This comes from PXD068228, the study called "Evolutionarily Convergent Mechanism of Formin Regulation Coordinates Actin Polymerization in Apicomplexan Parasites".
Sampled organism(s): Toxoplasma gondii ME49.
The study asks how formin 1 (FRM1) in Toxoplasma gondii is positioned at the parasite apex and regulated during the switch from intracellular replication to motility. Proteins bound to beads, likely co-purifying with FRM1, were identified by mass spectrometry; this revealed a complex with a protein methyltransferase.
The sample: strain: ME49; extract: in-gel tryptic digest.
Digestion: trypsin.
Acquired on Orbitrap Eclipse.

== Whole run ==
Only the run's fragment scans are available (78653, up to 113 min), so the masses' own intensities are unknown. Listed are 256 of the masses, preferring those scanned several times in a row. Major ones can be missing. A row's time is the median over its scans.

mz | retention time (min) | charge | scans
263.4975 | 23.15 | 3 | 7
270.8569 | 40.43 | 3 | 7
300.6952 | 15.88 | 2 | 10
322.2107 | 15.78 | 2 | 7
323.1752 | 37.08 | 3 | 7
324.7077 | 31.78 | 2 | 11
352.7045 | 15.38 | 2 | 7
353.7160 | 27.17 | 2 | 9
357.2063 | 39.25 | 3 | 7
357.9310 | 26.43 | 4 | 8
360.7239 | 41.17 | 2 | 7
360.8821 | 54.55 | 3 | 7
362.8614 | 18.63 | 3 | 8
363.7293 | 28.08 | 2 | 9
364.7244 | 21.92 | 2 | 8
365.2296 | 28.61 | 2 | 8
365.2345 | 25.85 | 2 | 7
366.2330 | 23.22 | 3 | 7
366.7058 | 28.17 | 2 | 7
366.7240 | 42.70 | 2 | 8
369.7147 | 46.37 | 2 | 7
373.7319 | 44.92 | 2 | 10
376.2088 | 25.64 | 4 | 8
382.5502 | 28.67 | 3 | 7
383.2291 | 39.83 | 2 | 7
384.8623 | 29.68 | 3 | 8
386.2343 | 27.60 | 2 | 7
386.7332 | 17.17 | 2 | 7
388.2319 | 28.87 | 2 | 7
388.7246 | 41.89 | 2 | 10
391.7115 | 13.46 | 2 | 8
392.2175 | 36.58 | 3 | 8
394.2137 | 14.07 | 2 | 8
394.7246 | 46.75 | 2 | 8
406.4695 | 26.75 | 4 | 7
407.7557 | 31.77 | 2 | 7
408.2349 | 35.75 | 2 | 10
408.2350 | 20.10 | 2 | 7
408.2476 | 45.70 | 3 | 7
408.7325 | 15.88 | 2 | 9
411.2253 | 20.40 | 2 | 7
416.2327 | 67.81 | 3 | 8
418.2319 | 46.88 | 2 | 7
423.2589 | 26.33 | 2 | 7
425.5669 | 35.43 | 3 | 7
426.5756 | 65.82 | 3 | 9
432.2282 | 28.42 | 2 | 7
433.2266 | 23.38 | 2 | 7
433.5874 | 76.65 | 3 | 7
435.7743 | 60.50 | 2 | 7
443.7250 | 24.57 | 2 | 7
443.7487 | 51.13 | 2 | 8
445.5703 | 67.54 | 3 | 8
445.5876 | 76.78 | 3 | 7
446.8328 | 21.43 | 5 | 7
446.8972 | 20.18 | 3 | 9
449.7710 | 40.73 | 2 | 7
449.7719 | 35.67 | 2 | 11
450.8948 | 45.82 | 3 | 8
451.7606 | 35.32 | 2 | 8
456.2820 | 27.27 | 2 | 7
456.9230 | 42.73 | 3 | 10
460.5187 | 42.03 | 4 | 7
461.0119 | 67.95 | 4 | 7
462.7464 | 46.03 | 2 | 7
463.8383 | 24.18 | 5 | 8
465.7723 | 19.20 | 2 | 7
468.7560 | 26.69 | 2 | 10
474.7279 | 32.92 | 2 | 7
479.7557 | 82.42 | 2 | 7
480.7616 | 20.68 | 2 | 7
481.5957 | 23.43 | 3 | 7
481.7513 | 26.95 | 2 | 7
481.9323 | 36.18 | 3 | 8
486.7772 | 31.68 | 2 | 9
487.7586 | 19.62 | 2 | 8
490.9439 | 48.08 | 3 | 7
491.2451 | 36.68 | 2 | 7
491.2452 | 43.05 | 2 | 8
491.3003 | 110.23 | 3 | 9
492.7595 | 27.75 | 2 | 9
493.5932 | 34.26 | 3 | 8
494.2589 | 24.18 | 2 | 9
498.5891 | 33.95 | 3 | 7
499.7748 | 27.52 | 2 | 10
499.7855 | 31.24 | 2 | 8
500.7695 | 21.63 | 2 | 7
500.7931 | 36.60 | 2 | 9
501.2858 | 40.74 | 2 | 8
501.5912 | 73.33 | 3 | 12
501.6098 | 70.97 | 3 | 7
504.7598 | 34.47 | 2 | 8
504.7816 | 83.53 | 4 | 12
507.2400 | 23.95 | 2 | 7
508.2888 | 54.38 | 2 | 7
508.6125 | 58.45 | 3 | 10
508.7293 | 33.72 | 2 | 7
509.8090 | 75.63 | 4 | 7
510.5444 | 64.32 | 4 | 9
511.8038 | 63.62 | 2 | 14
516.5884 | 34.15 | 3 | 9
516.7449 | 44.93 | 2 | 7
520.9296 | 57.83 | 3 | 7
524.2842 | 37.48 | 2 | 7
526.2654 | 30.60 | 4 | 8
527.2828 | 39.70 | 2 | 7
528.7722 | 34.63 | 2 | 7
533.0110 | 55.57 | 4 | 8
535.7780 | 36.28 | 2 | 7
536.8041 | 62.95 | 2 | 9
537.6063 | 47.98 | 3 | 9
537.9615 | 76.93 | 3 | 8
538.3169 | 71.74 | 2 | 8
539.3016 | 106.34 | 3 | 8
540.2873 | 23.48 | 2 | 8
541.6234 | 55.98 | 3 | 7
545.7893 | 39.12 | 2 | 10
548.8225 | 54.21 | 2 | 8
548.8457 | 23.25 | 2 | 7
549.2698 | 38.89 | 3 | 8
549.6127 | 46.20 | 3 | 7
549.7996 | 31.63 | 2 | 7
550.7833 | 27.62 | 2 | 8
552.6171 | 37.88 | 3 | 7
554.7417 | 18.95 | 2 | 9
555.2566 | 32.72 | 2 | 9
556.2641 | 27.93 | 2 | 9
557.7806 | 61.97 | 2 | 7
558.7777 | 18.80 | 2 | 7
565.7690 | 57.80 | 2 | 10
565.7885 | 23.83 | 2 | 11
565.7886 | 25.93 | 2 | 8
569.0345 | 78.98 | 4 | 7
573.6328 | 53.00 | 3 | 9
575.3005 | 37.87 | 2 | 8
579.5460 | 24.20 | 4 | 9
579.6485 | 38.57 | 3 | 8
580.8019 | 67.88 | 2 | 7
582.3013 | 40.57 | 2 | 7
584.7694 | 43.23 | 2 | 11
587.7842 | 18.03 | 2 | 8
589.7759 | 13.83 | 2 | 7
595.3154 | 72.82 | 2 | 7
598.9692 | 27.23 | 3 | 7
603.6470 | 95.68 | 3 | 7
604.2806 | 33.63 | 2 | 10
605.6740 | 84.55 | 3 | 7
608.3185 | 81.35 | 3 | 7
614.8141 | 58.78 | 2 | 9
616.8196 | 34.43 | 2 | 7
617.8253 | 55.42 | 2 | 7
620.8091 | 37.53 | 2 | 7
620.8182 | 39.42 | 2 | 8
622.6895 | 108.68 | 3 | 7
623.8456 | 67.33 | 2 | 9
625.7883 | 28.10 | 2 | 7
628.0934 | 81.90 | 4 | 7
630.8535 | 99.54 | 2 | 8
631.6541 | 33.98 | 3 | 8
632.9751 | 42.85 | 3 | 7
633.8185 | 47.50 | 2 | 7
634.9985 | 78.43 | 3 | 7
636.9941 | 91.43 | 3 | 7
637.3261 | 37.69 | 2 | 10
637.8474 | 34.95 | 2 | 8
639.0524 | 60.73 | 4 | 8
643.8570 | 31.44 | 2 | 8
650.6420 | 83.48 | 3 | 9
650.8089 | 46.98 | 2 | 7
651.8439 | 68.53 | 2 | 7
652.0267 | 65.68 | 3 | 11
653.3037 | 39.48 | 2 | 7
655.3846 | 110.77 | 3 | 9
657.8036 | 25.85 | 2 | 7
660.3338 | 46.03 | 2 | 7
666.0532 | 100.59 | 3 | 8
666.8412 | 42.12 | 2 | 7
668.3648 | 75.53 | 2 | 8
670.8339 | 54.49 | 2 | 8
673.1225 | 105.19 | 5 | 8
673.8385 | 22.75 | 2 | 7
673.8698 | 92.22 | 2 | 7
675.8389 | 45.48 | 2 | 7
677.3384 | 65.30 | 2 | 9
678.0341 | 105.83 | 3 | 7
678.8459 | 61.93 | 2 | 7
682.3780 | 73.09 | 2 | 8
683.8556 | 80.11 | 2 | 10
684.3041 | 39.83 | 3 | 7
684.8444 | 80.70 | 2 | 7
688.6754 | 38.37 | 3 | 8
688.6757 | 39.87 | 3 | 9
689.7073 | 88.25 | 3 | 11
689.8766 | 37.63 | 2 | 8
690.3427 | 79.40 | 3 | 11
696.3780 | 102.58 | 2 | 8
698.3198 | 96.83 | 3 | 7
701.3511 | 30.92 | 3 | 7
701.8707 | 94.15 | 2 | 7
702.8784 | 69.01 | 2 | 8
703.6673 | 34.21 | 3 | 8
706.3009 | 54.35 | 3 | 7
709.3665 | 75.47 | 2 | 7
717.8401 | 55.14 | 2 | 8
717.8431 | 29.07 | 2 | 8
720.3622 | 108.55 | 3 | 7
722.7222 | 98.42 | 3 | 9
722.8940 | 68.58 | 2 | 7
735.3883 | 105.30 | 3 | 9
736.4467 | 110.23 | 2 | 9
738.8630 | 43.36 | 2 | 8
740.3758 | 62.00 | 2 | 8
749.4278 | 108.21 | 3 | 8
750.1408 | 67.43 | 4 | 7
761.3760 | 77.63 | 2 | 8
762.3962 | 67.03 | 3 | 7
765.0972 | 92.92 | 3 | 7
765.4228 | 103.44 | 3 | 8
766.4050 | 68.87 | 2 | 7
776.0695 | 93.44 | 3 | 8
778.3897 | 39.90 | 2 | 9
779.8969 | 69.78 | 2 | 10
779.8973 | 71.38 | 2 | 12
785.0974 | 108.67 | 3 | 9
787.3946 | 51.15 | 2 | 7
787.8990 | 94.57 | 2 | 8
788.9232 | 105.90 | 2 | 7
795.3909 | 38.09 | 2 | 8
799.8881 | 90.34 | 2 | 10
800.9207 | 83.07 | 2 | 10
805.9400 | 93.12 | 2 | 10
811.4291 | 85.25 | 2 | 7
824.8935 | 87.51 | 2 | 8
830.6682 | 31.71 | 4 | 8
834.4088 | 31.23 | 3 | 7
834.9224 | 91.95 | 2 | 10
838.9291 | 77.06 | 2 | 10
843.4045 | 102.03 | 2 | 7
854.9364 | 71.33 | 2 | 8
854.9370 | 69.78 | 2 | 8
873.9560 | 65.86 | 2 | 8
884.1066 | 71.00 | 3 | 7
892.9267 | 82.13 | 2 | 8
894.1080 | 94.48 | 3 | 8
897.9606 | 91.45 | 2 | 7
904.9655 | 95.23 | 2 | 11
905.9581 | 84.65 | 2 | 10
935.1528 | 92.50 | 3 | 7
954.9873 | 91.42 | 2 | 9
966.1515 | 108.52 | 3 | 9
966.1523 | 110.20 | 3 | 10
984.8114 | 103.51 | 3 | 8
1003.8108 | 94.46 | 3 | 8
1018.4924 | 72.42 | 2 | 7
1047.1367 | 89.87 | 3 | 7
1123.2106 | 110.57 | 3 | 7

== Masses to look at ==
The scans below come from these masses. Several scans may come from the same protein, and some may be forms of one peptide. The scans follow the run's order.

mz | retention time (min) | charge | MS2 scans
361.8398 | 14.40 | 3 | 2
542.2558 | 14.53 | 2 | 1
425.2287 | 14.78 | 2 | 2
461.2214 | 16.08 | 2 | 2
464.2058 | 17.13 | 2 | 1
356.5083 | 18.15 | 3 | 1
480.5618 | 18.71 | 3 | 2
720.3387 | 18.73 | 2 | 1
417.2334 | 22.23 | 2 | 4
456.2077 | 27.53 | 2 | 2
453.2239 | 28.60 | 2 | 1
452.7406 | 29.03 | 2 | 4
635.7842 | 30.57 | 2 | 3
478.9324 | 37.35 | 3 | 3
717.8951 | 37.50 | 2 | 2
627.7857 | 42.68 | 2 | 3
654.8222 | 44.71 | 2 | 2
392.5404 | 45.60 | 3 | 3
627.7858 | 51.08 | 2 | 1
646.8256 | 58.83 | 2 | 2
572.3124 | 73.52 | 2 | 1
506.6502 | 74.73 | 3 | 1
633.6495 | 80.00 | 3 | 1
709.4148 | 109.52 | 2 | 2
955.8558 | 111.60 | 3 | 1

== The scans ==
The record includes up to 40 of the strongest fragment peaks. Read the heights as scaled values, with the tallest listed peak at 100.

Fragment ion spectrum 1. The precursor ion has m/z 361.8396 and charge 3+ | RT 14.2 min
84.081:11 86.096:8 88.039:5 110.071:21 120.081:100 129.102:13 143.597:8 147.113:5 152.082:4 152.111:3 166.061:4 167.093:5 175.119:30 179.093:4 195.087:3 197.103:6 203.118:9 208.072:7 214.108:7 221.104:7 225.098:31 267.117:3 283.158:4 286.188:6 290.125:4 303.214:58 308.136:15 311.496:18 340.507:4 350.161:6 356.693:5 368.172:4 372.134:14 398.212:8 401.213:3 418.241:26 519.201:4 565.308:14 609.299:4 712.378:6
Possible sequences:
#1 SHM(ox)FFDKR (firm)
From: Rhoptry neck protein RON3 (RON3, S8EX30)
Matched peaks:
y1+ 175.119
y2+ 303.214
y2++ 152.111
y3+ 418.241
y4+ 565.308
y4++ 283.158
y5+ 712.378
y5++ 356.693
b2+ 225.098
b3+ 372.134
b4+ 519.201
y2-NH3+ 286.188
y2-NH3++ 143.597
y3-NH3+ 401.213
b3-CH4SO+ 308.136
a2+ 197.103
precursor-CH4SO+++ 340.507
imm(K-NH3) 84.081
imm(D) 88.039
imm(H) 110.071
imm(F) 120.081

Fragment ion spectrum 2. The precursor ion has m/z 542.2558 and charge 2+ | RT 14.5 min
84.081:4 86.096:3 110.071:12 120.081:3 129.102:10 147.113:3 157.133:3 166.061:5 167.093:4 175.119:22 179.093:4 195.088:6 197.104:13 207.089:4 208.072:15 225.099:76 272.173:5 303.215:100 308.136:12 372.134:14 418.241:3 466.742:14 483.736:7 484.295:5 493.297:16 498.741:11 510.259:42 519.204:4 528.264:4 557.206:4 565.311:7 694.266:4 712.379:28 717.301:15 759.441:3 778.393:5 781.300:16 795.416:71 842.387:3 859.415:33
Same neutral mass as scan 1, in a different charge state and at about the same time. The peaks in common include that scan's b2+, b3+, b4+, y1+, y2+, y3+, y4+ and y5+.
Possible sequences:
#1 SHM(ox)FFDKR (firm)
From: Rhoptry neck protein RON3 (RON3, S8EX30)
Matched peaks:
y1+ 175.119
y2+ 303.215
y3+ 418.241
y4+ 565.311
y5+ 712.379
y6+ 859.415
y7++ 498.741
b2+ 225.099
b3+ 372.134
b4+ 519.204
b6+ 781.300
y6-CH4SO+ 795.416
y6-NH3+ 842.387
y7-CH4SO++ 466.742
b2-H2O+ 207.089
b3-CH4SO+ 308.136
b6-CH4SO+ 717.301
a2+ 197.104
precursor-CH4SO++ 510.259
internal M(ox)FFD 557.206
imm(K-NH3) 84.081
imm(H) 110.071
imm(F) 120.081

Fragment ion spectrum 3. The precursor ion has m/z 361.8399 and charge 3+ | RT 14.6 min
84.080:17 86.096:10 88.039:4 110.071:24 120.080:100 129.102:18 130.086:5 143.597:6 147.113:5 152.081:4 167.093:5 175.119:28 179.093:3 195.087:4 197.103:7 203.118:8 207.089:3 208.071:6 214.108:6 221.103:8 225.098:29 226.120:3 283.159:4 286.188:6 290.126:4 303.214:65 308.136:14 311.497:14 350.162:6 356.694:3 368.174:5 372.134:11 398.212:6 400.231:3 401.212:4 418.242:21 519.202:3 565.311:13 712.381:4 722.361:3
Same neutral mass as scan 2, in a different charge state and at about the same time. The peaks in common include that scan's b2+, b3+, b4+, y1+, y2+, y3+, y4+ and y5+.
Possible sequences:
#1 SHM(ox)FFDKR (firm)
From: Rhoptry neck protein RON3 (RON3, S8EX30)
Matched peaks:
y1+ 175.119
y2+ 303.214
y3+ 418.242
y4+ 565.311
y4++ 283.159
y5+ 712.381
y5++ 356.694
b2+ 225.098
b3+ 372.134
b4+ 519.202
y2-NH3+ 286.188
y2-NH3++ 143.597
y3-H2O+ 400.231
y3-NH3+ 401.212
b2-H2O+ 207.089
b3-CH4SO+ 308.136
a2+ 197.103
imm(K-NH3) 84.080
imm(D) 88.039
imm(H) 110.071
imm(F) 120.080

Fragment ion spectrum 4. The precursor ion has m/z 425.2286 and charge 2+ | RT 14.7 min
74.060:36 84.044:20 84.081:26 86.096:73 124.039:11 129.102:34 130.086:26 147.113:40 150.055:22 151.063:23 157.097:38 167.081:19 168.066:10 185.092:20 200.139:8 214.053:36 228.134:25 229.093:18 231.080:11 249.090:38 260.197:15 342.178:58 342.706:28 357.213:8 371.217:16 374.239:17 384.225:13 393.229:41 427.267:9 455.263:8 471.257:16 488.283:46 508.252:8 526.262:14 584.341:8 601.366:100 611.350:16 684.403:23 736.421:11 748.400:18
Possible sequences:
#1 TM(ox)INNIK (firm)
From: Rhoptry neck protein RON3 (RON3, S8EX30)
Matched peaks:
y1+ 147.113
y2+ 260.197
y3+ 374.239
y4+ 488.283
y5+ 601.366
y6+ 748.400
b2+ 249.090
y1-H2O+ 129.102
y1-NH3+ 130.086
y3-NH3+ 357.213
y4-NH3+ 471.257
y5-NH3+ 584.341
y6-CH4SO+ 684.403
b2-CH4SO+ 185.092
b2-H2O+ 231.080
b5-CH4SO+ 526.262
a1+ 74.060
precursor-CH4SO++ 393.229
internal IN-CO 200.139
internal IN 228.134
internal NN 229.093
internal INN 342.178
internal INNI 455.263
imm(K-NH3) 84.081
imm(L/I) 86.096

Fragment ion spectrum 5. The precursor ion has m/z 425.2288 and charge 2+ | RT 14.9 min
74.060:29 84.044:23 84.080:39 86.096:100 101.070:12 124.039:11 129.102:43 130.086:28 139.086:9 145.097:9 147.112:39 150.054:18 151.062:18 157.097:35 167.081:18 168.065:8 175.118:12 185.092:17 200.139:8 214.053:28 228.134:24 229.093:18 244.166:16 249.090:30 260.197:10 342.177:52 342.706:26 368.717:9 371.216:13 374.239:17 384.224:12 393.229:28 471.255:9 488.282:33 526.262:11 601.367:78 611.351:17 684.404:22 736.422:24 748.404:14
The same precursor as scan 4 and at about the same time. Recurring here: that scan's b2+, y1+, y2+, y3+, y4+, y5+ and y6+.
Possible sequences:
#1 TM(ox)INNIK (firm)
From: Rhoptry neck protein RON3 (RON3, S8EX30)
Matched peaks:
y1+ 147.112
y2+ 260.197
y3+ 374.239
y4+ 488.282
y5+ 601.367
y6+ 748.404
b2+ 249.090
y1-H2O+ 129.102
y1-NH3+ 130.086
y4-NH3+ 471.255
y6-CH4SO+ 684.404
b2-CH4SO+ 185.092
b5-CH4SO+ 526.262
a1+ 74.060
precursor-CH4SO++ 393.229
internal INN 342.177
imm(K-NH3) 84.080
imm(L/I) 86.096

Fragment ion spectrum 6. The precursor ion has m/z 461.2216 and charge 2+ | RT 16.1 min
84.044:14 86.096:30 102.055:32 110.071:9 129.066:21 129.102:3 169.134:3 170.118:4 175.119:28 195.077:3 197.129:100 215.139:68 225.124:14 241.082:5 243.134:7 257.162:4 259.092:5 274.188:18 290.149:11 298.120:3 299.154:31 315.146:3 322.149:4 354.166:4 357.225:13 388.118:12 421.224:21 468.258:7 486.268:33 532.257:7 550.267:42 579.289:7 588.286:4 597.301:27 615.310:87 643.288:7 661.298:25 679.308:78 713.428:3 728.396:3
Possible sequences:
#1 EIEEM(ox)VR (firm)
From: Rhoptry neck protein RON3 (RON3, S8EX30)
Matched peaks:
y1+ 175.119
y2+ 274.188
y3+ 421.224
y4+ 550.267
y5+ 679.308
b2+ 243.134
y2-NH3+ 257.162
y3-CH4SO+ 357.225
y4-CH4SO+ 486.268
y4-H2O+ 532.257
y5-CH4SO+ 615.310
y5-H2O+ 661.298
y6-CH4SO+ 728.396
b2-H2O+ 225.124
b3-H2O+ 354.166
a1+ 102.055
a2+ 215.139
internal EE-H2O 241.082
internal EE 259.092
imm(E-H2O) 84.044
imm(L/I) 86.096

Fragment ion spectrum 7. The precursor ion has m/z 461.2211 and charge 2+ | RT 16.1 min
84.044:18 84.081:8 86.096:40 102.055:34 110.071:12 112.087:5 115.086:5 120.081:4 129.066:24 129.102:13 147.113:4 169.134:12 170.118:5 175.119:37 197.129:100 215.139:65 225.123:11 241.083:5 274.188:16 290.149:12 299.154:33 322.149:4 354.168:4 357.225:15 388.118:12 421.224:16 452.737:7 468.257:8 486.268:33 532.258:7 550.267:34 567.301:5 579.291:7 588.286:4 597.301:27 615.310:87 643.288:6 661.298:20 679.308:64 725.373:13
Same precursor as scan 6 and at about the same time. Recurring here: scan 6's y1+, y2+, y3+, y4+ and y5+.
Possible sequences:
#1 EIEEM(ox)VR (firm)
From: Rhoptry neck protein RON3 (RON3, S8EX30)
Matched peaks:
y1+ 175.119
y2+ 274.188
y3+ 421.224
y4+ 550.267
y5+ 679.308
y3-CH4SO+ 357.225
y4-CH4SO+ 486.268
y4-H2O+ 532.258
y5-CH4SO+ 615.310
y5-H2O+ 661.298
b2-H2O+ 225.123
b3-H2O+ 354.168
a1+ 102.055
a2+ 215.139
imm(E-H2O) 84.044
imm(L/I) 86.096
imm(R-NH3) 112.087

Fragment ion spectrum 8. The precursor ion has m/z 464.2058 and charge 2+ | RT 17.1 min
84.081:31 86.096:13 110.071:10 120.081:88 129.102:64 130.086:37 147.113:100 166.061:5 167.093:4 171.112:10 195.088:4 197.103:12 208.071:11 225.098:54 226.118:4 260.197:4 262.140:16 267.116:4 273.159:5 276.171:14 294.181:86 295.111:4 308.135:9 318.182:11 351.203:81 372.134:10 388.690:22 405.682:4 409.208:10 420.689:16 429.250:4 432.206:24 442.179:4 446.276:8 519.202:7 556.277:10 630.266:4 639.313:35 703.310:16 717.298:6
Compared with scan 1, the neutral mass is about 156.10 Da lighter. Recurring here: scan 1's b2+, b3+ and b4+. Shifted by that mass: that scan's y2+ to 147.113 (y1+ here), y3+ to 262.140 (y2+ here), y4+ to 409.208 (y3+ here), y5+ to 556.277 (y4+ here).
Possible sequences:
#1 SHM(ox)FFDK (firm)
From: Rhoptry neck protein RON3 (RON3, S8EX30)
Matched peaks:
y1+ 147.113
y2+ 262.140
y3+ 409.208
y4+ 556.277
y5+ 703.310
y6++ 420.689
b2+ 225.098
b3+ 372.134
b4+ 519.202
y1-H2O+ 129.102
y1-NH3+ 130.086
y5-CH4SO+ 639.313
y6-CH4SO++ 388.690
b3-CH4SO+ 308.135
b6-CH4SO+ 717.298
a2+ 197.103
precursor-CH4SO++ 432.206
internal M(ox)F-CO 267.116
internal M(ox)F 295.111
internal M(ox)FF 442.179
imm(K-NH3) 84.081
imm(H) 110.071
imm(F) 120.081

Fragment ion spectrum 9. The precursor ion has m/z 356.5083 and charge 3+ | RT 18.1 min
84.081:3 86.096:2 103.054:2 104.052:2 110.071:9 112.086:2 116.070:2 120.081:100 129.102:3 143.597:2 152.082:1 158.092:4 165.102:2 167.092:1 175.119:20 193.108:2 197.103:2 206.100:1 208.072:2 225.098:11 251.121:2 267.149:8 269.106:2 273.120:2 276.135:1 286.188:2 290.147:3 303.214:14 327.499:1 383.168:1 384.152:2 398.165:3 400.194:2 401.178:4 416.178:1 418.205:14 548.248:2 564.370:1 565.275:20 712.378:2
Compared with scan 1, the neutral mass is about 15.99 Da lighter. Shared peaks include that scan's b2+, y1+, y2+ and y5+.
Possible sequences:
#1 SHMFFDKR (firm)
From: Rhoptry neck protein RON3 (RON3, S8EX30)
Matched peaks:
y1+ 175.119
y2+ 303.214
y5+ 712.378
y7+++ 327.499
b2+ 225.098
y1-NH3+ 158.092
y2-NH3+ 286.188
y2-NH3++ 143.597
a2+ 197.103
internal HM 269.106
internal HMF 416.178
imm(K-NH3) 84.081
imm(M) 104.052
imm(H) 110.071
imm(R-NH3) 112.086
imm(F) 120.081

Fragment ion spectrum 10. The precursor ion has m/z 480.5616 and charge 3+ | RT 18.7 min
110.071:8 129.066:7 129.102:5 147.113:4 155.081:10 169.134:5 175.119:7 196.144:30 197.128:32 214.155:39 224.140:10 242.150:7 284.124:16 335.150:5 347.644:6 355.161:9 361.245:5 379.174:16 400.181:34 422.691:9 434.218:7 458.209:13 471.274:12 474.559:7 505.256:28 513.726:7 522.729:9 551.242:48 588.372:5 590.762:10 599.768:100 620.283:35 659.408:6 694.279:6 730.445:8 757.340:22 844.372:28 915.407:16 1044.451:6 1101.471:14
Possible sequences:
#1 QLPGEASHDAVC(cam)R (firm)
From: Rhoptry neck protein RON3 (RON3, S8EX30)
Matched peaks:
y1+ 175.119
y2+ 335.150
y3+ 434.218
y4+ 505.256
y5+ 620.283
y6+ 757.340
y6++ 379.174
y7+ 844.372
y7++ 422.691
y8+ 915.407
y8++ 458.209
y9+ 1044.451
y9++ 522.729
y10+ 1101.471
y10++ 551.242
y11++ 599.768
y11+++ 400.181
b2+ 242.150
y9-H2O++ 513.726
y11-H2O++ 590.762
b2-H2O+ 224.140
a2+ 214.155
precursor-H2O+++ 474.559
internal PG 155.081
internal PGE 284.124
internal PGEA 355.161
imm(H) 110.071

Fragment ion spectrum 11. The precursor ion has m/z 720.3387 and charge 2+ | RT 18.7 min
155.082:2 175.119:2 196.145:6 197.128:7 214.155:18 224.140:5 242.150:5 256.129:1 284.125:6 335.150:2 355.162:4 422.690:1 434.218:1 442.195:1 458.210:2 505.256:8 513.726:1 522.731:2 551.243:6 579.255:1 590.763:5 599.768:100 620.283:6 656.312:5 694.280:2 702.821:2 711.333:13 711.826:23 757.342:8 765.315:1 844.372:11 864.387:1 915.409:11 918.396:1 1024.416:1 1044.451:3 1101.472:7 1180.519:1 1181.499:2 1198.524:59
The same neutral mass as scan 10, in a different charge state and at about the same time. Shared peaks include scan 10's y7++, y8+, y8++, y9+, y9++, y10+, y10++ and y11++.
Possible sequences:
#1 QLPGEASHDAVC(cam)R (firm)
From: Rhoptry neck protein RON3 (RON3, S8EX30)
Matched peaks:
y1+ 175.119
y2+ 335.150
y3+ 434.218
y4+ 505.256
y5+ 620.283
y6+ 757.342
y7+ 844.372
y7++ 422.690
y8+ 915.409
y8++ 458.210
y9+ 1044.451
y9++ 522.731
y10+ 1101.472
y10++ 551.243
y11+ 1198.524
y11++ 599.768
y12++ 656.312
b2+ 242.150
y9-H2O++ 513.726
y11-H2O+ 1180.519
y11-NH3+ 1181.499
y11-H2O++ 590.763
b2-H2O+ 224.140
b9-NH3+ 918.396
a2+ 214.155
precursor-H2O++ 711.333
precursor-NH3++ 711.826
internal PG 155.082
internal PGE 284.125
internal PGEA 355.162
internal PGEAS 442.195
internal PGEASH 579.255

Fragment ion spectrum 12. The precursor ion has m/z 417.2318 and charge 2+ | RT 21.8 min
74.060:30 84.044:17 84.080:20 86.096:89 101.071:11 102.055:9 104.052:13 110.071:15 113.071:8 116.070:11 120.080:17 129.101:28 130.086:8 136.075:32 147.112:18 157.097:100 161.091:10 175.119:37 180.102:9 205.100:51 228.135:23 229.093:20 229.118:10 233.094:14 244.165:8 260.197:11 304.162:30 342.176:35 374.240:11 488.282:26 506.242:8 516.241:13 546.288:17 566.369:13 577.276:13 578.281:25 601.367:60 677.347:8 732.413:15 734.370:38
Relative to scan 4, the neutral mass is about 15.99 Da lighter. Recurring here: that scan's y1+, y2+, y3+, y4+ and y5+. Moved by the same mass: scan 4's b2+ to 233.094, y6+ to 732.413.
Possible sequences:
#1 TMINNIK (firm)
From: Rhoptry neck protein RON3 (RON3, S8EX30)
Matched peaks:
y1+ 147.112
y2+ 260.197
y3+ 374.240
y4+ 488.282
y5+ 601.367
y6+ 732.413
b2+ 233.094
y1-H2O+ 129.101
y1-NH3+ 130.086
a1+ 74.060
a2+ 205.100
internal INN 342.176
imm(K-NH3) 84.080
imm(L/I) 86.096
imm(M) 104.052

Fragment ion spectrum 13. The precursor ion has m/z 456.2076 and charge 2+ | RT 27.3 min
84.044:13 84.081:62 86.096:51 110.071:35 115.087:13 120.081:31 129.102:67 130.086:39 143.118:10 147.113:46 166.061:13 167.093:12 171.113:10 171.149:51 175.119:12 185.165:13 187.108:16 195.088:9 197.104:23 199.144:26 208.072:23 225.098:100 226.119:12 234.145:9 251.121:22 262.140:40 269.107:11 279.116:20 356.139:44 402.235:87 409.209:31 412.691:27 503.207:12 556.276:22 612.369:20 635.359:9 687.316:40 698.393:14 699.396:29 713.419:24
Against scan 8, this peptide measures about 16.00 Da lighter. Shared peaks include that scan's b2+, y1+, y2+, y3+ and y4+. Shifted by that mass, divided by the ion's charge: that scan's b3+ to 356.139, b4+ to 503.207, y5+ to 687.316, y6++ to 412.691.
Possible sequences:
#1 SHMFFDK (firm)
From: Rhoptry neck protein RON3 (RON3, S8EX30)
Matched peaks:
y1+ 147.113
y2+ 262.140
y3+ 409.209
y4+ 556.276
y5+ 687.316
y6++ 412.691
b2+ 225.098
b3+ 356.139
b4+ 503.207
y1-H2O+ 129.102
y1-NH3+ 130.086
a2+ 197.104
internal MF-CO 251.121
internal HM 269.107
internal MF 279.116
imm(K-NH3) 84.081
imm(H) 110.071
imm(F) 120.081

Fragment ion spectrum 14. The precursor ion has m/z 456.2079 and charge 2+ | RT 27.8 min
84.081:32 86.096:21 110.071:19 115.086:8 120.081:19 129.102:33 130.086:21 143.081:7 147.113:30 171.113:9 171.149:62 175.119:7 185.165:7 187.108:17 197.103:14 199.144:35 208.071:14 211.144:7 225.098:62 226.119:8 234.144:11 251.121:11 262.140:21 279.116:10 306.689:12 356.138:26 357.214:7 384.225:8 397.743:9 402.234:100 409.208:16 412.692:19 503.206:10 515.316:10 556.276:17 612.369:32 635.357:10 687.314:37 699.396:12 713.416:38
Same precursor as scan 13 and at about the same time. Recurring here: that scan's b3+, b4+, y1+, y2+, y3+, y4+, y5+ and y6++.
Possible sequences:
#1 SHMFFDK (firm)
From: Rhoptry neck protein RON3 (RON3, S8EX30)
Matched peaks:
y1+ 147.113
y2+ 262.140
y3+ 409.208
y4+ 556.276
y5+ 687.314
y6++ 412.692
b2+ 225.098
b3+ 356.138
b4+ 503.206
y1-H2O+ 129.102
y1-NH3+ 130.086
a2+ 197.103
imm(K-NH3) 84.081
imm(H) 110.071
imm(F) 120.081
Probable second peptide in the scan: VVTPIPASK [z=2] - b2+ 199.144, y2+ 234.144, y4+ 402.234, y5+ 515.316, y6+ 612.369, y7+ 713.416

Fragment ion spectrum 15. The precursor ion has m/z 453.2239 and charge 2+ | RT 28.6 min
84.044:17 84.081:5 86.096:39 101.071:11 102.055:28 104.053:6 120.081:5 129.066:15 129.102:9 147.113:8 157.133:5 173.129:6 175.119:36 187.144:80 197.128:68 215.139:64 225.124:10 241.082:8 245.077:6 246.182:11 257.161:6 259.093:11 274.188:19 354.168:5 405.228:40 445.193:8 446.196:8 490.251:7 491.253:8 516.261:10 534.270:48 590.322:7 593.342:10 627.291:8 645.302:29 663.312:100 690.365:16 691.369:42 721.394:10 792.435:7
Relative to scan 7, this peptide measures about 15.99 Da lighter. Shared peaks include that scan's y1+ and y2+. Moved by the same mass: that scan's y3+ to 405.228, y4+ to 534.270, y5+ to 663.312.
Possible sequences:
#1 EIEEMVR (firm)
From: Rhoptry neck protein RON3 (RON3, S8EX30)
Matched peaks:
y1+ 175.119
y2+ 274.188
y3+ 405.228
y4+ 534.270
y5+ 663.312
y2-NH3+ 257.161
y4-H2O+ 516.261
y5-H2O+ 645.302
b2-H2O+ 225.124
b3-H2O+ 354.168
a1+ 102.055
a2+ 215.139
internal EE-H2O 241.082
internal EE 259.093
imm(E-H2O) 84.044
imm(L/I) 86.096
imm(M) 104.053

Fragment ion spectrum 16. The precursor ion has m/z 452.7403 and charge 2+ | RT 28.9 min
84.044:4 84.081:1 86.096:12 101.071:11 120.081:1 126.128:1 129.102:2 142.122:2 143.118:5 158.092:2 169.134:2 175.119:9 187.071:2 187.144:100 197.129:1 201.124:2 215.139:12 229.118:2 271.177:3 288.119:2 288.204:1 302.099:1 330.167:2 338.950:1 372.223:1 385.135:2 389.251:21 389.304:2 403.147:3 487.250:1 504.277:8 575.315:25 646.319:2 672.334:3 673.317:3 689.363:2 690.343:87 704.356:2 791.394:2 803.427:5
Possible sequences:
#1 TLDADTLR (firm)
From: Rhoptry neck protein RON3 (RON3, S8EX30)
Matched peaks:
y1+ 175.119
y2+ 288.204
y3+ 389.251
y4+ 504.277
y5+ 575.315
y6+ 690.343
y7+ 803.427
b2+ 215.139
b3+ 330.167
y1-NH3+ 158.092
y2-NH3+ 271.177
y3-NH3+ 372.223
y4-NH3+ 487.250
y6-H2O+ 672.334
y6-NH3+ 673.317
b2-H2O+ 197.129
a2+ 187.144
internal DA 187.071
internal LD-CO 201.124
internal LD 229.118
internal ADT 288.119
internal DAD 302.099
internal DADT 403.147
imm(L/I) 86.096

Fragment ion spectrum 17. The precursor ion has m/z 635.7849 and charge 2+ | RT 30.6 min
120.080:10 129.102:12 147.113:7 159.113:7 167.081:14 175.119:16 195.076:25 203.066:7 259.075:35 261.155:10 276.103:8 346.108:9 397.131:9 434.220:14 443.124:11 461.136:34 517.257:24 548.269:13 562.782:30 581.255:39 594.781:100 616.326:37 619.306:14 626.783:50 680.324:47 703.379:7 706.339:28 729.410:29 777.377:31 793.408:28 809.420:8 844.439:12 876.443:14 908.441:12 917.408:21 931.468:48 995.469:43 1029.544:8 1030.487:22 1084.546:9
Possible sequences:
#1 QM(ox)SDIVM(ox)QMR (good)
#2 QM(ox)SDIVMQM(ox)R (speculative)
Same sequence; the site is what is uncertain.
From: Rhoptry neck protein RON3 (RON3, S8EX30)
Matched peaks, assuming the first:
y1+ 175.119
y3+ 434.220
y4+ 581.255
y5+ 680.324
y6+ 793.408
y7+ 908.441
y8+ 995.469
b2+ 276.103
y4-CH4SO+ 517.257
y5-CH4SO+ 616.326
y6-CH4SO+ 729.410
y7-CH4SO+ 844.439
y8-CH4SO+ 931.468
b2-NH3+ 259.075
b3-NH3+ 346.108
b4-NH3+ 461.136
precursor-H2O++ 626.783
Probable second peptide in the scan: MKEATSDPGLVASAGTEGGK [z=3] - y1+ 147.113, y3+ 261.155, y6+ 548.269, y7+ 619.306, y8+ 706.339, y9+ 777.377, y10+ 876.443, b9+ 917.408, b10+ 1030.487

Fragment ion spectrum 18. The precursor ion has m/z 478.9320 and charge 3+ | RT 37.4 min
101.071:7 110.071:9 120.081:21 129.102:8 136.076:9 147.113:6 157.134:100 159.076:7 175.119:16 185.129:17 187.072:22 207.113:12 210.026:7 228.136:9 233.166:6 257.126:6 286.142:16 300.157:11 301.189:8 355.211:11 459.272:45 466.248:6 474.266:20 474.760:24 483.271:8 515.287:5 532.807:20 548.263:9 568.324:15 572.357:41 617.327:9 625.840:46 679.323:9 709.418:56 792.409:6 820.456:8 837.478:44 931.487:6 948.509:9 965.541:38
Possible sequences:
#1 AIDAVQQHLGQVR (firm)
From: Rhoptry neck protein RON3 (RON3, S8EX30)
Matched peaks:
y1+ 175.119
y4+ 459.272
y5+ 572.357
y6+ 709.418
y6++ 355.211
y7+ 837.478
y8+ 965.541
y8++ 483.271
y9++ 532.807
y10++ 568.324
y11++ 625.840
b2+ 185.129
b3+ 300.157
y7-NH3+ 820.456
y8-NH3+ 948.509
y8-NH3++ 474.760
y11-NH3++ 617.327
a2+ 157.134
internal DA-CO 159.076
internal DA 187.072
internal VQ 228.136
internal QQ 257.126
internal DAV 286.142
imm(Q) 101.071
imm(H) 110.071

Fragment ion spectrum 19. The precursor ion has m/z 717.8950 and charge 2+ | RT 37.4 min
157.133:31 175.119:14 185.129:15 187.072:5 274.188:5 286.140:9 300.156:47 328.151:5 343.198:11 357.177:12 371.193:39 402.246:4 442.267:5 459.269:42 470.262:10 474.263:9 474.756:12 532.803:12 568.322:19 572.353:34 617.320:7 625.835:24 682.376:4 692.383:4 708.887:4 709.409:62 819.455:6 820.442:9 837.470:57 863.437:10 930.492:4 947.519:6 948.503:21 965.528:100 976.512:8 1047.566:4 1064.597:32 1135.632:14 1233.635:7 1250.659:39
The same neutral mass as scan 18, in a different charge state and at about the same time. The peaks in common include that scan's y4+, y5+, y6+, y7+, y8+, y9++, y10++ and y11++.
Possible sequences:
#1 AIDAVQQHLGQVR (firm)
From: Rhoptry neck protein RON3 (RON3, S8EX30)
Matched peaks:
y1+ 175.119
y2+ 274.188
y3+ 402.246
y4+ 459.269
y5+ 572.353
y6+ 709.409
y7+ 837.470
y8+ 965.528
y9+ 1064.597
y9++ 532.803
y10+ 1135.632
y10++ 568.322
y11+ 1250.659
y11++ 625.835
y12++ 682.376
b2+ 185.129
b3+ 300.156
b4+ 371.193
b5+ 470.262
b8+ 863.437
b9+ 976.512
y6-NH3+ 692.383
y7-NH3+ 820.442
y8-NH3+ 948.503
y8-NH3++ 474.756
y9-NH3+ 1047.566
y11-NH3+ 1233.635
y11-NH3++ 617.320
a2+ 157.133
a4+ 343.198
a5+ 442.267
precursor-H2O++ 708.887
internal DA 187.072
internal DAV 286.140

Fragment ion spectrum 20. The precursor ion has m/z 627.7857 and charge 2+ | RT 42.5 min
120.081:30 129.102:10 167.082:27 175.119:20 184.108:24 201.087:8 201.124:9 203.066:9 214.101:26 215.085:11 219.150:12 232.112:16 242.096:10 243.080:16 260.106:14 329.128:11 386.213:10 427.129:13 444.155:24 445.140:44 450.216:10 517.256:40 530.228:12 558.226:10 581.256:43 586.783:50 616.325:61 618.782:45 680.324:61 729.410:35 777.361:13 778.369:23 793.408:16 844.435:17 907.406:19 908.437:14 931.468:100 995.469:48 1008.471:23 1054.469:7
Compared with scan 17, the neutral mass is about 16.00 Da lighter. Shared peaks include scan 17's y1+, y4+, y5+, y6+, y7+ and y8+. Moved by the same mass: scan 17's b2+ to 260.106.
Possible sequences:
#1 QMSDIVMQM(ox)R (good)
From: Rhoptry neck protein RON3 (RON3, S8EX30)
Matched peaks:
y1+ 175.119
y3+ 450.216
y4+ 581.256
y5+ 680.324
y6+ 793.408
y7+ 908.437
y8+ 995.469
b2+ 260.106
y4-CH4SO+ 517.256
y5-CH4SO+ 616.325
y6-CH4SO+ 729.410
y7-CH4SO+ 844.435
y8-CH4SO+ 931.468
b2-H2O+ 242.096
b2-NH3+ 243.080
b3-H2O+ 329.128
b4-H2O+ 444.155
b4-NH3+ 445.140
b5-NH3+ 558.226
a2+ 232.112
precursor-H2O++ 618.782
internal SD 203.066

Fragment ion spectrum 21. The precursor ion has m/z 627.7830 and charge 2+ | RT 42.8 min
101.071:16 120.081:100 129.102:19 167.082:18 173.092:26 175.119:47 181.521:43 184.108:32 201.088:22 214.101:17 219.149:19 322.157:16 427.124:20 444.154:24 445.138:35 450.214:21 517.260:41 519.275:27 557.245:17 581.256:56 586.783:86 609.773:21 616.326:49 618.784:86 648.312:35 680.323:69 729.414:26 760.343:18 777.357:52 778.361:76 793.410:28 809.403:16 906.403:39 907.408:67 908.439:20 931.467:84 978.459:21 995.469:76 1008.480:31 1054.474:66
Same precursor as scan 20 and at about the same time. Recurring here: that scan's y1+, y3+, y4+, y5+, y6+, y7+ and y8+.
Possible sequences:
#1 QMSDIVMQM(ox)R (good)
From: Rhoptry neck protein RON3 (RON3, S8EX30)
Matched peaks:
y1+ 175.119
y2+ 322.157
y3+ 450.214
y4+ 581.256
y5+ 680.323
y6+ 793.410
y7+ 908.439
y8+ 995.469
y4-CH4SO+ 517.260
y5-CH4SO+ 616.326
y6-CH4SO+ 729.414
y8-CH4SO+ 931.467
b4-H2O+ 444.154
b4-NH3+ 445.138
b5-H2O+ 557.245
a1+ 101.071
precursor-H2O++ 618.784

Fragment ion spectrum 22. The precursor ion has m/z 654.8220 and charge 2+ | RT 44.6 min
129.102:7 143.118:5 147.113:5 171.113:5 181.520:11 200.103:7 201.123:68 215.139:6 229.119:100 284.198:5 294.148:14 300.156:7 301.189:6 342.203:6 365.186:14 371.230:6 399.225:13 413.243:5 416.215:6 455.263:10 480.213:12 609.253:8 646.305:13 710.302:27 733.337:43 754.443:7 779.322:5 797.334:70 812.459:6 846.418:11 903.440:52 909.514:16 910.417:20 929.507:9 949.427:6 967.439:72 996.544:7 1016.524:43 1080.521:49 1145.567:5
Possible sequences:
#1 VELGLSTEDAM(ox)K (firm)
From: Rhoptry neck protein RON3 (RON3, S8EX30)
Matched peaks:
y1+ 147.113
y2+ 294.148
y3+ 365.186
y4+ 480.213
y5+ 609.253
y6+ 710.302
y7+ 797.334
y8+ 910.417
y9+ 967.439
y10+ 1080.521
b2+ 229.119
b3+ 342.203
b4+ 399.225
y1-H2O+ 129.102
y3-CH4SO+ 301.189
y4-CH4SO+ 416.215
y7-CH4SO+ 733.337
y7-H2O+ 779.322
y8-CH4SO+ 846.418
y9-CH4SO+ 903.440
y9-H2O+ 949.427
y10-CH4SO+ 1016.524
y11-CH4SO+ 1145.567
a2+ 201.123
a4+ 371.230
precursor-NH3++ 646.305
internal LG-CO 143.118
internal LG 171.113
internal LGL 284.198
internal ELG 300.156

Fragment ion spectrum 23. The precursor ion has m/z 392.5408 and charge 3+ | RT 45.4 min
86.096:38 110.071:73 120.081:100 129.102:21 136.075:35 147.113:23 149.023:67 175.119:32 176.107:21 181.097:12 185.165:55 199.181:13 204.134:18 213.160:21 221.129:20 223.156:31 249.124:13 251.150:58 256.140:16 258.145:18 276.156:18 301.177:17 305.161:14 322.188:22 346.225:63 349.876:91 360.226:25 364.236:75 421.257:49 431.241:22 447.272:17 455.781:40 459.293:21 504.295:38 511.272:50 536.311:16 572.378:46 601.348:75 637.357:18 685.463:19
Possible sequences:
#1 HLLM(ox)PM(ox)VFR (firm)
From: Rhoptry neck protein RON3 (RON3, S8EX30)
Matched peaks:
y1+ 175.119
y2+ 322.188
y3+ 421.257
b2+ 251.150
b3+ 364.236
b4+ 511.272
b4++ 256.140
y2-NH3+ 305.161
y4-CH4SO+ 504.295
y5-CH4SO+ 601.348
b3-H2O+ 346.225
b4-CH4SO+ 447.272
a2+ 223.156
imm(L/I) 86.096
imm(H) 110.071
imm(F) 120.081

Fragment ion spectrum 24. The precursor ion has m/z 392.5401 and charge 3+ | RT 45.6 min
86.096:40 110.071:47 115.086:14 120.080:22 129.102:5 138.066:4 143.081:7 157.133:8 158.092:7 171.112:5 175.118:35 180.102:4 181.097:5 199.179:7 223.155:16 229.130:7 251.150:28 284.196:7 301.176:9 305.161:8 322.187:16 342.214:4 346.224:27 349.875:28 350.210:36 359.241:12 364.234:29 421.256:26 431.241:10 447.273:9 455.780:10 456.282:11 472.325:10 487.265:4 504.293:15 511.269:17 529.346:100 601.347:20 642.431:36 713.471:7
The same precursor as scan 23 and at about the same time. Recurring here: that scan's b2+, b3+, b4+, y1+, y2+ and y3+.
Possible sequences:
#1 HLLM(ox)PM(ox)VFR (firm)
From: Rhoptry neck protein RON3 (RON3, S8EX30)
Matched peaks:
y1+ 175.118
y2+ 322.187
y3+ 421.256
b2+ 251.150
b3+ 364.234
b4+ 511.269
y1-NH3+ 158.092
y2-NH3+ 305.161
y4-CH4SO+ 504.293
y5-CH4SO+ 601.347
b3-H2O+ 346.224
b4-CH4SO+ 447.273
a2+ 223.155
imm(L/I) 86.096
imm(H) 110.071
imm(F) 120.080

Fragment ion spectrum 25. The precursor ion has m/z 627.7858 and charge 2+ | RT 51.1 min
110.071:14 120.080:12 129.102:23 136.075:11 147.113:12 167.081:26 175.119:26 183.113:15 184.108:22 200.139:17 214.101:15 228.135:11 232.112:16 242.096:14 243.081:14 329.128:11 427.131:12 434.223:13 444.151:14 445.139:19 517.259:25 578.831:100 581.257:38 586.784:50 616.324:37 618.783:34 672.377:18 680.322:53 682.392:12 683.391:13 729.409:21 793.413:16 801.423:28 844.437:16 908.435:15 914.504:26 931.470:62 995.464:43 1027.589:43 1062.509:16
Same precursor as scan 20, but 9 min later. A modification may sit on another residue here, which would move the fragments between the two sites. Recurring here: that scan's y1+, y4+, y5+, y6+, y7+ and y8+.
Possible sequences:
#1 QMSDIVM(ox)QMR (fair)
#2 QMSDIVMQM(ox)R (speculative)
Same sequence; the site is what is uncertain.
From: Rhoptry neck protein RON3 (RON3, S8EX30)
Matched peaks, assuming the first:
y1+ 175.119
y3+ 434.223
y4+ 581.257
y5+ 680.322
y6+ 793.413
y7+ 908.435
y8+ 995.464
y4-CH4SO+ 517.259
y5-CH4SO+ 616.324
y6-CH4SO+ 729.409
y7-CH4SO+ 844.437
y8-CH4SO+ 931.470
y9-CH4SO+ 1062.509
b2-H2O+ 242.096
b2-NH3+ 243.081
b3-H2O+ 329.128
b4-H2O+ 444.151
b4-NH3+ 445.139
a2+ 232.112
precursor-H2O++ 618.783

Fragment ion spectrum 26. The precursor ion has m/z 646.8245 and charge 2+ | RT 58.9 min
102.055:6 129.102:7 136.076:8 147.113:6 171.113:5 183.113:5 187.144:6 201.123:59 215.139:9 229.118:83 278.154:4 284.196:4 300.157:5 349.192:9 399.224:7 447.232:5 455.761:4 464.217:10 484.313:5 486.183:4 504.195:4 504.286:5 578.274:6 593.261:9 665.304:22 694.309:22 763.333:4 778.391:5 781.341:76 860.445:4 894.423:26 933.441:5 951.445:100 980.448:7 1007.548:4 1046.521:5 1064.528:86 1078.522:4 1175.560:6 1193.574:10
Against scan 22, this peptide measures about 16.00 Da lighter. Shared peaks include that scan's b2+, b4+ and y1+. Shifted by that mass: scan 22's y2+ to 278.154, y3+ to 349.192, y4+ to 464.217, y5+ to 593.261, y6+ to 694.309.
Possible sequences:
#1 VELGLSTEDAMK (firm)
From: Rhoptry neck protein RON3 (RON3, S8EX30)
Matched peaks:
y1+ 147.113
y2+ 278.154
y3+ 349.192
y4+ 464.217
y5+ 593.261
y6+ 694.309
y7+ 781.341
y8+ 894.423
y9+ 951.445
y10+ 1064.528
y11+ 1193.574
b2+ 229.118
b4+ 399.224
y1-H2O+ 129.102
y7-H2O+ 763.333
y9-H2O+ 933.441
y10-H2O+ 1046.521
y11-H2O+ 1175.560
a2+ 201.123
internal LG 171.113
internal LGL 284.196
internal ELG 300.157
imm(E) 102.055
Probable second peptide in the scan: VWM(ox)DPNEASDISMANSR [z=3] - y4+ 447.232, y5+ 578.274, y6+ 665.304, y7+ 778.391, y9+ 980.448

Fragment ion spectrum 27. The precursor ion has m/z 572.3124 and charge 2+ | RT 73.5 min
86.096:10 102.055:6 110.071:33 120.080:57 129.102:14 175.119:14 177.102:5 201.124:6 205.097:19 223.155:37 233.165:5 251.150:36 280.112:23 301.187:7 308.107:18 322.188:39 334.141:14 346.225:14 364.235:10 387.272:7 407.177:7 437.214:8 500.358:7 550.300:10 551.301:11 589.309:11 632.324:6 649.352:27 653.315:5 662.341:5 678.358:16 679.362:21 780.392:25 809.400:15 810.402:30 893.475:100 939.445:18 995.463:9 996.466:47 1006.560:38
Compared with scan 24, this peptide measures about 31.99 Da lighter. Recurring here: that scan's b2+, b3+, y1+ and y2+.
Possible sequences:
#1 HLLMPMVFR (firm)
From: Rhoptry neck protein RON3 (RON3, S8EX30)
Matched peaks:
y1+ 175.119
y2+ 322.188
y5+ 649.352
y6+ 780.392
y7+ 893.475
y8+ 1006.560
b2+ 251.150
b3+ 364.235
y5-NH3+ 632.324
b3-H2O+ 346.225
a2+ 223.155
imm(L/I) 86.096
imm(H) 110.071
imm(F) 120.080

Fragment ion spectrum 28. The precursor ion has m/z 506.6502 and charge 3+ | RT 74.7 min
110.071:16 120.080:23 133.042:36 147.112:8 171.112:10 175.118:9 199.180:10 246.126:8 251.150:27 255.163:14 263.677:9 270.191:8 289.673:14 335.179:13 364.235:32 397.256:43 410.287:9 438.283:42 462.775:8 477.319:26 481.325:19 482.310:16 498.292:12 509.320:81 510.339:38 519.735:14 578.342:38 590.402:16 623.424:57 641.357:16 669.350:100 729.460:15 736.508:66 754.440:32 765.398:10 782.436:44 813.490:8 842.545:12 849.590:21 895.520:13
Possible sequences:
#1 RLPAAC(cam)ILLIHLK (firm)
From: Rhoptry neck protein RON3 (RON3, S8EX30)
Matched peaks:
y1+ 147.112
y3+ 397.256
y4+ 510.339
y5+ 623.424
y6+ 736.508
y7+ 849.590
b2+ 270.191
b4+ 438.283
b5+ 509.320
b5++ 255.163
b6+ 669.350
b6++ 335.179
b7+ 782.436
b8+ 895.520
b3-H2O++ 175.118
a4+ 410.287
a5+ 481.325
a6+ 641.357
a7+ 754.440
internal IH 251.150
internal LIH 364.235
internal LLIH 477.319
imm(H) 110.071
imm(C(cam)) 133.042

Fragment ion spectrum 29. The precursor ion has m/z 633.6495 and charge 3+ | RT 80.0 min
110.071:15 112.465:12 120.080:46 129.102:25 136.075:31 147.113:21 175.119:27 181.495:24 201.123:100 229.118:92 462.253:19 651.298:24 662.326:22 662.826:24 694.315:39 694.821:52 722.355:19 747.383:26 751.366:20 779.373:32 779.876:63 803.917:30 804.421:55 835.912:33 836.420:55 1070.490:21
Possible sequences:
#1 VELGLSTEDAM(ox)KFWTR (good)
From: Rhoptry neck protein RON3 (RON3, S8EX30)
Matched peaks:
y1+ 175.119
y3+ 462.253
y8+ 1070.490
y11++ 694.315
y13++ 779.373
y14++ 835.912
b2+ 229.118
y14-CH4SO++ 803.917
a2+ 201.123
imm(F) 120.080
y11++ iso1 694.821
y14-CH4SO++ iso1 804.421
y14++ iso1 836.420

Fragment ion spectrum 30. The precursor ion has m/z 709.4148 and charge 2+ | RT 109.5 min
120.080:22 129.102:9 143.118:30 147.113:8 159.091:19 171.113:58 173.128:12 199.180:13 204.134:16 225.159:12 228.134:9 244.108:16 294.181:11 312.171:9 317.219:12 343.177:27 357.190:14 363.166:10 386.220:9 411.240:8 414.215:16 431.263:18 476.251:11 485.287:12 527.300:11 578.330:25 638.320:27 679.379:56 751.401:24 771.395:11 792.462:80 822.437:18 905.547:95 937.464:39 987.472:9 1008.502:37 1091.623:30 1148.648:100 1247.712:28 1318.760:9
Possible sequences:
#1 VAVGWLLTFNIGK (firm)
From: Rhoptry neck protein RON3 (RON3, S8EX30)
Matched peaks:
y1+ 147.113
y2+ 204.134
y3+ 317.219
y4+ 431.263
y5+ 578.330
y6+ 679.379
y7+ 792.462
y8+ 905.547
y9+ 1091.623
y10+ 1148.648
y11+ 1247.712
y12+ 1318.760
b2+ 171.113
y1-H2O+ 129.102
a2+ 143.118
internal NI 228.134
internal GW 244.108
internal VGW 343.177
internal GWL 357.190
internal TFN 363.166
internal AVGW 414.215
internal LTFN 476.251
imm(F) 120.080
imm(W) 159.091

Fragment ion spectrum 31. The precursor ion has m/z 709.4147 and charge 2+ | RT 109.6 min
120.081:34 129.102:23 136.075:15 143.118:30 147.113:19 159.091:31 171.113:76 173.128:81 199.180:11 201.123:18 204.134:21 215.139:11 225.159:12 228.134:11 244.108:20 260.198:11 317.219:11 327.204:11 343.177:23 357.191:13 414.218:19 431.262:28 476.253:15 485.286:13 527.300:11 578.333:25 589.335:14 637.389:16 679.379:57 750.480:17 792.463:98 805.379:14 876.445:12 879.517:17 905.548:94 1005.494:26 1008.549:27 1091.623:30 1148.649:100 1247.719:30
The same precursor as scan 30 and at about the same time. The peaks in common include scan 30's y4+, y5+, y6+, y7+, y8+, y9+, y10+ and y11+.
Possible sequences:
#1 VAVGWLLTFNIGK (firm)
From: Rhoptry neck protein RON3 (RON3, S8EX30)
Matched peaks:
y1+ 147.113
y2+ 204.134
y3+ 317.219
y4+ 431.262
y5+ 578.333
y6+ 679.379
y7+ 792.463
y8+ 905.548
y9+ 1091.623
y10+ 1148.649
y11+ 1247.719
b2+ 171.113
b4+ 327.204
y1-H2O+ 129.102
a2+ 143.118
internal LT 215.139
internal NI 228.134
internal GW 244.108
internal VGW 343.177
internal GWL 357.191
internal LTFN 476.253
imm(F) 120.081
imm(W) 159.091

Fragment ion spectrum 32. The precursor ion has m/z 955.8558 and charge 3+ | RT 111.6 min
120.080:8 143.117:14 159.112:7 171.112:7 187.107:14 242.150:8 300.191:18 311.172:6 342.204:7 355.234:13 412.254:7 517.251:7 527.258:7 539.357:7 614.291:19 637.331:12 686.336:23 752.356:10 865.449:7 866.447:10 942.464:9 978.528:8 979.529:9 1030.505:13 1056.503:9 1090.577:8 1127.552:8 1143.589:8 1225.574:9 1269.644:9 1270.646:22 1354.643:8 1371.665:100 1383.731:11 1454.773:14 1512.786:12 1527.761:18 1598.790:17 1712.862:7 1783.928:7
Possible sequences:
#1 GLTGSTVALGLLALAGVPFANSQISHQDK (good)
From: Rhoptry neck protein RON3 (RON3, S8EX30)
Matched peaks:
y4+ 527.258
y5+ 614.291
y8+ 942.464
y9+ 1056.503
y10+ 1127.552
y12+ 1371.665
y12++ 686.336
y14+ 1527.761
y15+ 1598.790
b2+ 171.112
y12-NH3+ 1354.643
b4-H2O+ 311.172
a2+ 143.117
internal QI 242.150
internal ALGL 355.234
imm(F) 120.080

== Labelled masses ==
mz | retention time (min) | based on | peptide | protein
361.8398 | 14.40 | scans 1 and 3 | SHM(ox)FFDKR | RON3
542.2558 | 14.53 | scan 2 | SHM(ox)FFDKR | RON3
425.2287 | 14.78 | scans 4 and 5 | TM(ox)INNIK | RON3
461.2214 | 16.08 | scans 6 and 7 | EIEEM(ox)VR | RON3
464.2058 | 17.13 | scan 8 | SHM(ox)FFDK | RON3
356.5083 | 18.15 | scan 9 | SHMFFDKR | RON3
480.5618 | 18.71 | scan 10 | QLPGEASHDAVC(cam)R | RON3
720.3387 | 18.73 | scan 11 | QLPGEASHDAVC(cam)R | RON3
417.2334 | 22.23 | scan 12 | TMINNIK | RON3
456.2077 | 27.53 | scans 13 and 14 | SHMFFDK | RON3
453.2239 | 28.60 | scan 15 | EIEEMVR | RON3
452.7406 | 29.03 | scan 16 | TLDADTLR | RON3
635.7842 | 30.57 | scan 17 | QM(ox)SDIVM(ox)QMR (site uncertain) | RON3
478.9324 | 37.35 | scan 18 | AIDAVQQHLGQVR | RON3
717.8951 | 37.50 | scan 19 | AIDAVQQHLGQVR | RON3
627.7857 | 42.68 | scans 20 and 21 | QMSDIVMQM(ox)R | RON3
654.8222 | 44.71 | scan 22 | VELGLSTEDAM(ox)K | RON3
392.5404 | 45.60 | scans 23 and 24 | HLLM(ox)PM(ox)VFR | RON3
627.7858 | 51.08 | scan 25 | QMSDIVM(ox)QMR (site uncertain) | RON3
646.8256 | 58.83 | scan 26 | VELGLSTEDAMK | RON3
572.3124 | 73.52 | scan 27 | HLLMPMVFR | RON3
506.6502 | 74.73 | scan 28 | RLPAAC(cam)ILLIHLK | RON3
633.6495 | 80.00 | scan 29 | VELGLSTEDAM(ox)KFWTR | RON3
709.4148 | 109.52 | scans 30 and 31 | VAVGWLLTFNIGK | RON3
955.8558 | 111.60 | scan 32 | GLTGSTVALGLLALAGVPFANSQISHQDK | RON3

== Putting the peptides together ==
- Scans 1, 2, 3, 4, 5, 6, 7, 8, 9, 10, 11, 12, 13, 14, 15, 16, 17, 18, 19, 20, 21, 22, 23, 24, 25, 26, 27, 28, 29, 30, 31 and 32: 14 peptides of Rhoptry neck protein RON3 (RON3, S8EX30). These scans cover residues 1276-1285, 1300-1306, 1315-1356, 1362-1369, 1374-1382 and 1435-1503 of its 1958 residues.